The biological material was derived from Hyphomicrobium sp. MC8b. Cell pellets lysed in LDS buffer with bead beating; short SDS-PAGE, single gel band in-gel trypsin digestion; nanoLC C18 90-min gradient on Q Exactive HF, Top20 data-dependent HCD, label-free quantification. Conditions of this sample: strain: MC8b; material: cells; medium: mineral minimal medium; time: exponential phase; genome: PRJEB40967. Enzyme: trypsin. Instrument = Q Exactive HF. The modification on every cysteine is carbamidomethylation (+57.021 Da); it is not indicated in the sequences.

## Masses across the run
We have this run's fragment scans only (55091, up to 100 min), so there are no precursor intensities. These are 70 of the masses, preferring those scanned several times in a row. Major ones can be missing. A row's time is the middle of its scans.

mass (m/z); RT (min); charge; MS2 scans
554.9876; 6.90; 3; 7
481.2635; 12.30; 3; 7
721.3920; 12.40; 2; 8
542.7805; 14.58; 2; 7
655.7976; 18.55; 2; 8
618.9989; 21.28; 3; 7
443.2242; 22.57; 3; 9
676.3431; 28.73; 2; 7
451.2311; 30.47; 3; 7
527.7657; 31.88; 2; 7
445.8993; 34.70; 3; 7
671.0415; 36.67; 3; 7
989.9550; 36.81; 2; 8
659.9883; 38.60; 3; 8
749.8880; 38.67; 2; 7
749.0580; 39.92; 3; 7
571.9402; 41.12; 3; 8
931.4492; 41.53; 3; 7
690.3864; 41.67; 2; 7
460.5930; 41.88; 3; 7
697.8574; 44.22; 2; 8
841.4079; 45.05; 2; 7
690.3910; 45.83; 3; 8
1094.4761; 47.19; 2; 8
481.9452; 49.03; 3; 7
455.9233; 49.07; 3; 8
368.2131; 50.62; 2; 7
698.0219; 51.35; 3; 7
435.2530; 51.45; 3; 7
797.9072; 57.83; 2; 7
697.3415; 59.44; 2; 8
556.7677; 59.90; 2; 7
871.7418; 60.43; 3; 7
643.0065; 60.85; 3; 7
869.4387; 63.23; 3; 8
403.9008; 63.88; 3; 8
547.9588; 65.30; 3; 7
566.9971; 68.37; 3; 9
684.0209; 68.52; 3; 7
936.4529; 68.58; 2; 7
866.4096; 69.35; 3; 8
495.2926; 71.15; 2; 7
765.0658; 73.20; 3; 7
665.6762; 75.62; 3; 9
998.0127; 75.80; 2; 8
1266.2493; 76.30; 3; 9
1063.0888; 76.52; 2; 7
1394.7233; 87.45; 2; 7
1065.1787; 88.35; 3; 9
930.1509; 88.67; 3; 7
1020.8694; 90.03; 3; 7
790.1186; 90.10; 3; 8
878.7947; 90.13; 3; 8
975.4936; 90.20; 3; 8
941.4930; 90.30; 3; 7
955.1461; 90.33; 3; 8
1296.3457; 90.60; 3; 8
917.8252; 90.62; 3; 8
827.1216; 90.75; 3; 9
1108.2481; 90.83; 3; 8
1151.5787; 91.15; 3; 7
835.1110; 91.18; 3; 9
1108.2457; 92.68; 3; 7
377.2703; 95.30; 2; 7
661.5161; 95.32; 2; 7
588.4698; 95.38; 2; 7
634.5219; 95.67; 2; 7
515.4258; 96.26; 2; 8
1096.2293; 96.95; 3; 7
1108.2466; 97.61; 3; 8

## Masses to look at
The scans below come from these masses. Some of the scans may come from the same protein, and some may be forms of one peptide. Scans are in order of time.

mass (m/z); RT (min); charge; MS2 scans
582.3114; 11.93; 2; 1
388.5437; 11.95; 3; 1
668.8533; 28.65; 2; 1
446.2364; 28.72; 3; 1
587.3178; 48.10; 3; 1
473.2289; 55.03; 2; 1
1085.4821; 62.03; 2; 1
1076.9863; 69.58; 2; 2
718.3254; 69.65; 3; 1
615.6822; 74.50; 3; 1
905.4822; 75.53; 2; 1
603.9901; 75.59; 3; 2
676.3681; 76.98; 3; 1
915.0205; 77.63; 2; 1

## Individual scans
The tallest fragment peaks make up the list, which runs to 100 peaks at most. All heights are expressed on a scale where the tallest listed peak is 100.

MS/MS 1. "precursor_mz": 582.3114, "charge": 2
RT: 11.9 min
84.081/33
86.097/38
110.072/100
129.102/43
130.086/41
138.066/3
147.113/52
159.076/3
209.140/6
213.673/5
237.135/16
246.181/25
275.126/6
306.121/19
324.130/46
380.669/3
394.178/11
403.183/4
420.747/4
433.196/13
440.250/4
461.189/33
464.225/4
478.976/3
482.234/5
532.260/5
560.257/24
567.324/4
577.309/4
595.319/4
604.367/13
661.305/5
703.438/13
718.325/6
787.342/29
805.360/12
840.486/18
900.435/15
Peak annotations: 84.081: Imm-K-NH3 | 86.097: Imm-L/I | 110.072: Imm-H | 129.102: y_1-H2O | 130.086: y_1-NH3 | 147.113: y_1 | 159.076: a_2 | 209.140: int. HV-CO | 237.135: int. HV | 246.181: y_2 | 275.126: int. HH | 306.121: b_3-H2O | 324.130: b_3 | 394.178: b_8-H2O 2+ | 403.183: b_8 2+ | 420.747: y_8 2+ | 433.196: a_4 | 461.189: b_4 | 532.260: a_5 | 560.257: b_5 | 604.367: y_6 | 661.305: b_6 | 703.438: y_7 | 718.325: b_7 | 787.342: b_8-H2O | 805.360: b_8 | 840.486: y_8 | 900.435: b_9-H2O
Sequence: DAHHVTGSIVK (0.99)

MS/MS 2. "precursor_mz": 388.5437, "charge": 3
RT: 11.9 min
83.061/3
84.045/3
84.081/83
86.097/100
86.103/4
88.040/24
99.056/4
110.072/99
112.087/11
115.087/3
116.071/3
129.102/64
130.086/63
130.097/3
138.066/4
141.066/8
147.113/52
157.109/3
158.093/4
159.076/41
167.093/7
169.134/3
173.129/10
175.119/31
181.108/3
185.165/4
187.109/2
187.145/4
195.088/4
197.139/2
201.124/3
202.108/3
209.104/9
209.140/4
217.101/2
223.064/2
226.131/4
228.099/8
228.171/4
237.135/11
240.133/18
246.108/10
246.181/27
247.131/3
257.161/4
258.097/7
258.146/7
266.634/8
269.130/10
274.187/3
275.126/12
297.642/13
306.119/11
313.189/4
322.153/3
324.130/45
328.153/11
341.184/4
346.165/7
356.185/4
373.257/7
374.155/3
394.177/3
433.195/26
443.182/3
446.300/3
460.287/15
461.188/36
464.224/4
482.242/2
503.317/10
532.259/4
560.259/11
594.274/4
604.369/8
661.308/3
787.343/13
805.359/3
Same neutral mass as scan 1, at another charge and at about the same time. Recurring here: scan 1's b_3, b_4, b_5, b_6, b_8, y_1, y_2 and y_6.
Peak annotations: 84.081: Imm-K-NH3 | 86.097: Imm-L/I | 88.040: a_1 | 110.072: Imm-H | 129.102: y_1-H2O | 130.086: y_1-NH3 | 147.113: y_1 | 159.076: a_2 | 173.129: int. VT-CO | 181.108: int. AH-CO | 201.124: int. VT | 209.104: int. AH | 209.140: int. HV-CO | 228.099: int. TGS-H2O | 228.171: y_2-H2O | 237.135: int. HV | 240.133: int. VTG-H2O | 246.108: int. TGS | 246.181: y_2 | 247.131: int. HH-CO | 258.146: int. VTG | 275.126: int. HH | 306.119: b_3-H2O | 322.153: b_6-H2O 2+ | 324.130: b_3 | 346.165: int. AHH | 394.177: b_8-H2O 2+ | 433.195: a_4 | 443.182: b_4-H2O | 446.300: y_4 | 461.188: b_4 | 503.317: y_5 | 532.259: a_5 | 560.259: b_5 | 604.369: y_6 | 661.308: b_6 | 787.343: b_8-H2O | 805.359: b_8
Sequence: DAHHVTGSIVK (0.99)

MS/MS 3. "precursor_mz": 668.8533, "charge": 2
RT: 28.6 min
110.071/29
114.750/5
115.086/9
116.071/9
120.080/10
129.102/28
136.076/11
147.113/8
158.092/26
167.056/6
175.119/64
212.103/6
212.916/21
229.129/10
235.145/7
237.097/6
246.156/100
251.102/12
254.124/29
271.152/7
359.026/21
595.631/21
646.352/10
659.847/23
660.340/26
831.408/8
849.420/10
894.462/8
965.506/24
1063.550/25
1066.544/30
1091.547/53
Peak annotations: 120.080: Imm-F | 158.092: y_1-NH3 | 175.119: y_1 | 229.129: y_2-NH3 | 246.156: y_2 | 254.124: b_2-NH3 | 271.152: b_2 | 646.352: y_6 | 659.847: precursor-H2O 2+ | 660.340: precursor-NH3 2+ | 831.408: b_8-H2O | 849.420: b_8 | 894.462: y_8 | 965.506: y_9 | 1063.550: a_10 | 1066.544: y_10 | 1091.547: b_10
Sequence: NRTAFTASIEAR (0.99)

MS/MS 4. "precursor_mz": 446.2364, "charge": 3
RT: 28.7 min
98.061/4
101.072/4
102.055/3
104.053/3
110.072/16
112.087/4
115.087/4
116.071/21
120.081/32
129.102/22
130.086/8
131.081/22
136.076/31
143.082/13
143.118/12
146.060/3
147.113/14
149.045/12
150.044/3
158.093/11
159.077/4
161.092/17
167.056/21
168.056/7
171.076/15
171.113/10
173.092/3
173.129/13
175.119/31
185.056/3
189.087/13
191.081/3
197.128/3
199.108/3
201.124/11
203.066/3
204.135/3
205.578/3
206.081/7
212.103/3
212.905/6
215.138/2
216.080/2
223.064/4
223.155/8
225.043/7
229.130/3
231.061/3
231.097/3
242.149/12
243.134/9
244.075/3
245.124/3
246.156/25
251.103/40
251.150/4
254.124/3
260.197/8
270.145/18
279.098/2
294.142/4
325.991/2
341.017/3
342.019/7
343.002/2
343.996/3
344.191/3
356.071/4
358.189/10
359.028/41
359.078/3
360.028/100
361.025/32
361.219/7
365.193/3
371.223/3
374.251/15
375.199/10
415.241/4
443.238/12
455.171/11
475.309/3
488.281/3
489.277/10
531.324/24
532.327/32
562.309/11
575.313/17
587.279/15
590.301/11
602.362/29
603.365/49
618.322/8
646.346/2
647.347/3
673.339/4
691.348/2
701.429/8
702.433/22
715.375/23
Same neutral mass as scan 3, in a different charge state and at about the same time. Recurring here: scan 3's y_1, y_2 and y_6.
Peak annotations: 102.055: Imm-E | 112.087: Imm-R-NH3 | 120.081: Imm-F | 158.093: y_1-NH3 | 175.119: y_1 | 229.130: y_2-NH3 | 246.156: y_2 | 254.124: b_2-NH3 | 365.193: y_7-H2O 2+ | 375.199: y_3 | 415.241: a_4 | 443.238: b_4 | 488.281: y_4 | 562.309: a_5 | 575.313: y_5 | 590.301: b_5 | 646.346: y_6 | 673.339: b_6-H2O | 691.348: b_6
Sequence: NRTAFTASIEAR (0.90)

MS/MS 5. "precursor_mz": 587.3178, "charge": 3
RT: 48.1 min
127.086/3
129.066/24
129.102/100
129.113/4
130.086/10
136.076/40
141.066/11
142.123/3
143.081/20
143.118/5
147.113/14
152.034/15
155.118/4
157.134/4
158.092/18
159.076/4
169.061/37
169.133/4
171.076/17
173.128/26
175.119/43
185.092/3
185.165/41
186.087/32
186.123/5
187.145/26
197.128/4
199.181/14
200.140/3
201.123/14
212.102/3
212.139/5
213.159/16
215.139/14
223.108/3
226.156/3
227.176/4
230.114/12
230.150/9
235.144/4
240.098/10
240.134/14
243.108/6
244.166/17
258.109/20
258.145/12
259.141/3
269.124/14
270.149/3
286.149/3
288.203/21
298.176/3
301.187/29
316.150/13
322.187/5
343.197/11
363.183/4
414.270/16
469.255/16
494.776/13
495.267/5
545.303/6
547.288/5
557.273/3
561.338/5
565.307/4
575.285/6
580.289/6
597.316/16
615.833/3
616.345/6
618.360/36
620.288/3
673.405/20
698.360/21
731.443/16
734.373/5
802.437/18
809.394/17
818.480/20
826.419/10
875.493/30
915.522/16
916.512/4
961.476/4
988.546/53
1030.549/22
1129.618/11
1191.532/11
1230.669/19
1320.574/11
Peak annotations: 129.066: b_2 | 129.113: Imm-R | 158.092: y_1-NH3 | 175.119: y_1 | 243.108: b_3 | 288.203: y_2 | 545.303: y_4 | 565.307: y_9 2+ | 615.833: y_10 2+ | 673.405: y_5 | 802.437: y_6 | 915.522: y_7 | 1030.549: y_8 | 1129.618: y_9 | 1230.669: y_10
Sequence: GANATLTVDLEKQEIR isolated at M+2 (0.98)

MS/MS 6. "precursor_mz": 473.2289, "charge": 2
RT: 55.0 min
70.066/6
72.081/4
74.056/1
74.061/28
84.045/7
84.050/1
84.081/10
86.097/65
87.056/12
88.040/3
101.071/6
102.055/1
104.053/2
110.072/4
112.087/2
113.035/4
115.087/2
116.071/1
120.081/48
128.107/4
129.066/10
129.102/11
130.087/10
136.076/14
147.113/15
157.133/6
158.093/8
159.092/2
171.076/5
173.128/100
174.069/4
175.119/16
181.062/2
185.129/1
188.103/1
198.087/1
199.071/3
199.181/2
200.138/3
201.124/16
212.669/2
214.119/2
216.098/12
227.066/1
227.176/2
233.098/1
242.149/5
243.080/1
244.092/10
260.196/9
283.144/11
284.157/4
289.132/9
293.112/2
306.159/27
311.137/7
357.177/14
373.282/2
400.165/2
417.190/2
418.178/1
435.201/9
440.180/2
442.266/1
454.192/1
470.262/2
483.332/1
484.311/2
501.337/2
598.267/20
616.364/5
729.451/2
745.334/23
Peak annotations: 84.045: Imm-E-H2O | 86.097: Imm-L/I | 102.055: Imm-E | 104.053: Imm-M | 112.087: Imm-R-NH3 | 120.081: Imm-F | 136.076: Imm-Y | 158.093: y_1-NH3 | 173.128: a_2 | 175.119: y_1 | 201.124: b_2 | 283.144: int. FY-CO | 289.132: y_2-NH3 | 293.112: int. YE | 306.159: y_2 | 311.137: int. FY | 417.190: y_3-H2O | 418.178: y_3-NH3 | 435.201: y_3 | 440.180: int. FYE | 598.267: y_4 | 745.334: y_5
Sequence: SLFYEMR (0.99)

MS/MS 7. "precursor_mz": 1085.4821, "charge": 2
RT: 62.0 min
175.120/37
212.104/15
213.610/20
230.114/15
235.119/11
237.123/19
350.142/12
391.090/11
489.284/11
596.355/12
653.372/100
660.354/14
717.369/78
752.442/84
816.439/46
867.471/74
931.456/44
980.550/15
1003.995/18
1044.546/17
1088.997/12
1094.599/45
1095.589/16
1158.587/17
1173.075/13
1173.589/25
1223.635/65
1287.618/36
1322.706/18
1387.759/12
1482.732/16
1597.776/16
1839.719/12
Peak annotations: 175.120: y_1 | 212.104: int. GGP | 653.372: y_7-CH4SO | 660.354: y_6 | 717.369: y_7 | 752.442: y_8-CH4SO | 816.439: y_8 | 867.471: y_9-CH4SO | 931.456: y_9 | 980.550: y_10-CH4SO | 1044.546: y_10 | 1158.587: y_11 | 1223.635: y_12-CH4SO | 1287.618: y_12 | 1322.706: y_13-CH4SO | 1482.732: y_14-CH4SO
Sequence: GASYEDCVENIDVGGPAM[Oxidation]IR isolated at M+1 (0.75); else GASYEDCVENIDVGGP[Oxidation]AMIR isolated at M+1 (0.15)
Positional isomers that this scan does not fully resolve.

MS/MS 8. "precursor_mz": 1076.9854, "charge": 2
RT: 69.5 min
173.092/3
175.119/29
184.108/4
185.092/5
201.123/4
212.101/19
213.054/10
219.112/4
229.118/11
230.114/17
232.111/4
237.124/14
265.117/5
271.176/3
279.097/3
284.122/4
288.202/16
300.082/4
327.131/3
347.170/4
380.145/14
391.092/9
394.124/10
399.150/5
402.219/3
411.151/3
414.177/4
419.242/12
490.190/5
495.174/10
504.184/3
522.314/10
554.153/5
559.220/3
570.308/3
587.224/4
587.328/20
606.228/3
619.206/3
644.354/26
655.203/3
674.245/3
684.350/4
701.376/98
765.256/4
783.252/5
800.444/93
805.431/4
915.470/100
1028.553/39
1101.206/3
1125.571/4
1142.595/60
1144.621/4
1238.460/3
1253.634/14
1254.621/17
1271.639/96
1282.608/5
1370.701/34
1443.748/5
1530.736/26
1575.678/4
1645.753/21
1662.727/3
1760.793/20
Peak annotations: 175.119: y_1 | 201.123: int. VE-CO | 212.101: int. GGP | 229.118: int. VE | 271.176: y_2-NH3 | 288.202: y_2 | 380.145: int. SYE | 402.219: y_3-NH3 | 419.242: y_3 | 490.190: b_5-H2O | 495.174: int. SYED | 570.308: y_5-NH3 | 587.328: y_5 | 644.354: y_6 | 684.350: y_7-NH3 | 701.376: y_7 | 765.256: b_7-H2O | 783.252: b_7 | 800.444: y_8 | 915.470: y_9 | 1028.553: y_10 | 1125.571: y_11-NH3 | 1142.595: y_11 | 1253.634: y_12-H2O | 1254.621: y_12-NH3 | 1271.639: y_12 | 1370.701: y_13 | 1530.736: y_14 | 1645.753: y_15
Sequence: GASYEDCVENIDVGGPAMIR (0.99)

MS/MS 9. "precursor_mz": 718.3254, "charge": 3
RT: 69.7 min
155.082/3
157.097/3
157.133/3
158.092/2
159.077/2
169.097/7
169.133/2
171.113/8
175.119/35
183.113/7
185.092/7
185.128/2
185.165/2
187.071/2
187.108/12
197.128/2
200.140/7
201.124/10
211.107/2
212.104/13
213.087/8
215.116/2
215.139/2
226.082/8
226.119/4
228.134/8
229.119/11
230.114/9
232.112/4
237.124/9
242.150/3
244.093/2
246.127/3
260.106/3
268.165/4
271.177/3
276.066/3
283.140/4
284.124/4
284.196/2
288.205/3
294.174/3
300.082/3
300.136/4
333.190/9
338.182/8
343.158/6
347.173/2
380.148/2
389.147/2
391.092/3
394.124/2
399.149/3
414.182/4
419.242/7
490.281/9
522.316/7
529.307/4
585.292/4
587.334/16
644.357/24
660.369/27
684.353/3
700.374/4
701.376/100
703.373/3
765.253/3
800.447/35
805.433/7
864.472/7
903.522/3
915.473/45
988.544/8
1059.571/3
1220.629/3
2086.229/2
Same neutral mass as scan 8, in a different charge state and at about the same time. The peaks in common include scan 8's y_1, y_2, y_3, y_5, y_6, y_7, y_8 and y_9.
Peak annotations: 155.082: int. GP | 157.097: int. VG | 158.092: y_1-NH3 | 159.077: int. AS | 169.097: int. PA | 175.119: y_1 | 200.140: int. NI-CO | 201.124: int. VE-CO | 211.107: int. VE-H2O | 212.104: int. GGP | 226.082: int. EN-H2O | 226.119: int. GPA | 228.134: int. NI | 229.119: int. VE | 232.112: int. CV-CO | 244.093: int. EN | 260.106: int. CV | 271.177: y_2-NH3 | 276.066: int. DC | 283.140: int. GGPA | 288.205: y_2 | 294.174: y_5 2+ | 300.136: int. PAM | 380.148: int. SYE | 389.147: int. CVE | 419.242: y_3 | 490.281: y_4 | 587.334: y_5 | 644.357: y_6 | 684.353: y_7-NH3 | 701.376: y_7 | 765.253: b_7-H2O | 800.447: y_8 | 915.473: y_9
Sequence: GASYEDCVENIDVGGPAMIR (0.90)

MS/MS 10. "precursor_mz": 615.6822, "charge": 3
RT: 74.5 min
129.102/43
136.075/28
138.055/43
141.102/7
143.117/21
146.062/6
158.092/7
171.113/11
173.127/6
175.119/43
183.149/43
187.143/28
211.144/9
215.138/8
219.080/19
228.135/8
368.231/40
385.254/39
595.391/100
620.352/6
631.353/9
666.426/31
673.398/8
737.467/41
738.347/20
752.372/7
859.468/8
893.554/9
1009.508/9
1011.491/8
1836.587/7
Peak annotations: 143.117: int. VA-CO | 158.092: y_1-NH3 | 171.113: int. VA | 175.119: y_1 | 183.149: int. PL-CO | 187.143: int. LT-CO | 211.144: int. PL | 215.138: int. LT | 228.135: int. GVA | 368.231: y_3-NH3 | 385.254: y_3 | 595.391: y_5 | 666.426: y_6 | 737.467: y_7 | 738.347: b_6 | 893.554: y_9 | 1009.508: b_9
Sequence: M[Oxidation]DKFTVLTGVAAPLPIR (0.99)

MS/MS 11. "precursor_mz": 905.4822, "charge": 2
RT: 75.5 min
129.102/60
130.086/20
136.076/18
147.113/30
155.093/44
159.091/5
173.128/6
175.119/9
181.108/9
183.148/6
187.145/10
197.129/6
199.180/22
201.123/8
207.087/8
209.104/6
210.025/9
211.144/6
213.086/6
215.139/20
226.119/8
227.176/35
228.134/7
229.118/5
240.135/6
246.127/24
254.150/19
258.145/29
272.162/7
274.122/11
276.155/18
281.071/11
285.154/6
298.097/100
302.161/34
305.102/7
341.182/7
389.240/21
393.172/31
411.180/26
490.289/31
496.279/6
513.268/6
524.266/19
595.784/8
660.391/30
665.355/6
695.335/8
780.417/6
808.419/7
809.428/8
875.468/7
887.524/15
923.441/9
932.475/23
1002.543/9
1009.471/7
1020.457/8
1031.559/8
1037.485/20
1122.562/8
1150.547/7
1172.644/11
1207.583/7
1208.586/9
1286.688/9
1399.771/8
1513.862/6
Peak annotations: 129.102: y_1-H2O | 130.086: y_1-NH3 | 147.113: y_1 | 187.145: int. LT-CO | 197.129: int. LT-H2O | 199.180: int. LL-CO | 201.123: int. LD-CO | 215.139: int. LT | 227.176: int. LL | 228.134: int. LN | 229.118: int. LD | 246.127: int. CL-CO | 254.150: int. GLT-H2O | 258.145: y_2-H2O | 272.162: int. GLT | 274.122: int. CL | 276.155: y_2 | 285.154: int. LNG | 298.097: b_2 | 389.240: y_3 | 393.172: b_3-H2O | 411.180: b_3 | 490.289: y_4 | 524.266: b_4 | 595.784: b_11-NH3 2+ | 660.391: y_6 | 695.335: b_6 | 780.417: a_7 | 808.419: b_7 | 887.524: y_8 | 923.441: b_8 | 1002.543: y_9 | 1020.457: b_9-NH3 | 1037.485: b_9 | 1150.547: b_10 | 1172.644: y_11 | 1207.583: b_11 | 1208.586: b_11 isotope | 1286.688: y_12 | 1399.771: y_13
Sequence: HCLLNGLDNIGLTLEK (0.99)

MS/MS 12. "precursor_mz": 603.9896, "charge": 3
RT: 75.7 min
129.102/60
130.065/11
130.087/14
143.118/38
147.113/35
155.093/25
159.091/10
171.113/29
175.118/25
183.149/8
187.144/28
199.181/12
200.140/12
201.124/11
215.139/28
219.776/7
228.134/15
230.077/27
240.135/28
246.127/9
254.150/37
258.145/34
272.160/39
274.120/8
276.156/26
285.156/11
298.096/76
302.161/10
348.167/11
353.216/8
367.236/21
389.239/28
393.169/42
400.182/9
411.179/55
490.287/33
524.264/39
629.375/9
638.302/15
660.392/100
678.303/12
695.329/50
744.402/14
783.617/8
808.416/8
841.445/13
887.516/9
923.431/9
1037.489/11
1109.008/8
The same neutral mass as scan 11, in a different charge state and at about the same time. The peaks in common include that scan's b_8, b_9, y_1, y_2, y_3, y_4, y_6 and y_8.
Peak annotations: 129.102: y_1-H2O | 130.087: y_1-NH3 | 143.118: int. GL-CO | 147.113: y_1 | 171.113: int. GL | 187.144: int. LT-CO | 200.140: int. LN-CO | 215.139: int. LT | 228.134: int. LN | 230.077: int. DN | 246.127: int. CL-CO | 254.150: int. GLT-H2O | 258.145: y_2-H2O | 272.160: int. GLT | 274.120: int. CL | 276.156: y_2 | 285.156: int. LNG | 298.096: b_2 | 348.167: b_6 2+ | 389.239: y_3 | 393.169: b_3-H2O | 400.182: int. NGLD | 411.179: b_3 | 490.287: y_4 | 524.264: b_4 | 638.302: b_5 | 660.392: y_6 | 678.303: b_6-NH3 | 695.329: b_6 | 808.416: b_7 | 887.516: y_8 | 923.431: b_8 | 1037.489: b_9
Sequence: HCLLNGLDNIGLTLEK (0.99)

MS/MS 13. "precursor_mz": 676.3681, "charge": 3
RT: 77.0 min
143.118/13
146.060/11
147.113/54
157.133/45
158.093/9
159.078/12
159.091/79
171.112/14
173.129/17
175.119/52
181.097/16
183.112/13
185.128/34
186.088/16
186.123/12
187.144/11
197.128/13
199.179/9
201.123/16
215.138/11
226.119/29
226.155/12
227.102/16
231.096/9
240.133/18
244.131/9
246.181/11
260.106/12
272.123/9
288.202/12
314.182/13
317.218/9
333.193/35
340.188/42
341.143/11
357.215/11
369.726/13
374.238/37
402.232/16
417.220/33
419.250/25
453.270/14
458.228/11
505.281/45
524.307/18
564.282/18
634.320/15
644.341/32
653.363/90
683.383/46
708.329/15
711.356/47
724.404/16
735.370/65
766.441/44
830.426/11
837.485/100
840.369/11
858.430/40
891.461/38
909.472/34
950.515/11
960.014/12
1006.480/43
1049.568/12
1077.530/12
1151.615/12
Peak annotations: no assignments
Sequence: unassigned

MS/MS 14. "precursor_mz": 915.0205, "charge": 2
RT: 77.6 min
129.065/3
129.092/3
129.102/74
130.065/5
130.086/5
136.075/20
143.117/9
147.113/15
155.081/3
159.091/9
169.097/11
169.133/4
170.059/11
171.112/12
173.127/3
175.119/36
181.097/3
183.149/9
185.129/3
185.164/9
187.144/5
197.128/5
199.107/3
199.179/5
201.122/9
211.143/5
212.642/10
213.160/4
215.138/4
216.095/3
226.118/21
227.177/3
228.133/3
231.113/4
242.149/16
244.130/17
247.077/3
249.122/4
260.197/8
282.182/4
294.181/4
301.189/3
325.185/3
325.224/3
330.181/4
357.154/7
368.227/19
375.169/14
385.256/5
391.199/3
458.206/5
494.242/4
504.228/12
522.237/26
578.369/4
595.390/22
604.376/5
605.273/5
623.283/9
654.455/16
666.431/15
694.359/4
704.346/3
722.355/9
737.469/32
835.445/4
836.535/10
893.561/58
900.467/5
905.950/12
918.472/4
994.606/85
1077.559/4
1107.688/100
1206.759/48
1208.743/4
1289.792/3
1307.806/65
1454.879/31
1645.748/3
Compared with scan 10, this peptide measures about 16.00 Da lighter. The peaks in common include that scan's y_1, y_3, y_5, y_6, y_7 and y_9. Shifted by that mass: scan 10's b_6 to 722.355.
Peak annotations: 143.117: int. VA-CO | 169.097: int. AP | 171.112: int. VA | 173.127: int. TV-CO | 175.119: y_1 | 183.149: int. PL-CO | 185.164: int. VL-CO | 187.144: int. LT-CO | 197.128: int. LT-H2O | 201.122: int. TV | 211.143: int. PL | 213.160: int. VL | 215.138: int. LT | 228.133: int. GVA | 231.113: int. FT-H2O | 242.149: int. VAA | 244.130: int. DK | 247.077: b_2 | 249.122: int. FT | 282.182: int. APL | 357.154: b_3-H2O | 368.227: y_3-NH3 | 375.169: b_3 | 385.256: y_3 | 391.199: int. DKF | 494.242: a_4 | 504.228: b_4-H2O | 522.237: b_4 | 578.369: y_5-NH3 | 595.390: y_5 | 605.273: b_5-H2O | 623.283: b_5 | 666.431: y_6 | 694.359: a_6 | 704.346: b_6-H2O | 722.355: b_6 | 737.469: y_7 | 835.445: b_7 | 836.535: y_8 | 893.561: y_9 | 918.472: b_8-H2O | 994.606: y_10 | 1107.688: y_11 | 1206.759: y_12 | 1289.792: y_13-H2O | 1307.806: y_13 | 1454.879: y_14
Sequence: MDKFTVLTGVAAPLPIR (0.99)

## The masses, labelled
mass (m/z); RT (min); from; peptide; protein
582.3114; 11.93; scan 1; DAHHVTGSIVK; -
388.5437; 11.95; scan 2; DAHHVTGSIVK; -
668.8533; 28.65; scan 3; NRTAFTASIEAR; ribB
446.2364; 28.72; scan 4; NRTAFTASIEAR; ribB
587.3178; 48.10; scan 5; GANATLTVDLEKQEIR isolated at M+2; leuD
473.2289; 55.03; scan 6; SLFYEMR; leuD
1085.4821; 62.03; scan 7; GASYEDCVENIDVGGPAM[Oxidation]IR isolated at M+1 (site uncertain); -
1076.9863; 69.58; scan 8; GASYEDCVENIDVGGPAMIR; -
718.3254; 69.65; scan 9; GASYEDCVENIDVGGPAMIR; -
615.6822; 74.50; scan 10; M[Oxidation]DKFTVLTGVAAPLPIR; leuD
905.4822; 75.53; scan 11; HCLLNGLDNIGLTLEK; leuD
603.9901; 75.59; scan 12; HCLLNGLDNIGLTLEK; leuD
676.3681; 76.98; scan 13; no label; -
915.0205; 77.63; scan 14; MDKFTVLTGVAAPLPIR; leuD

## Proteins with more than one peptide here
- Scans 5, 6, 10, 11, 12 and 14: 4 peptides of 3-isopropylmalate dehydratase small subunit (leuD, N0BHR7, Hyphomicrobium denitrificans). These scans cover residues 1-17, 41-47, 137-152 and 169-184 of its 202 residues.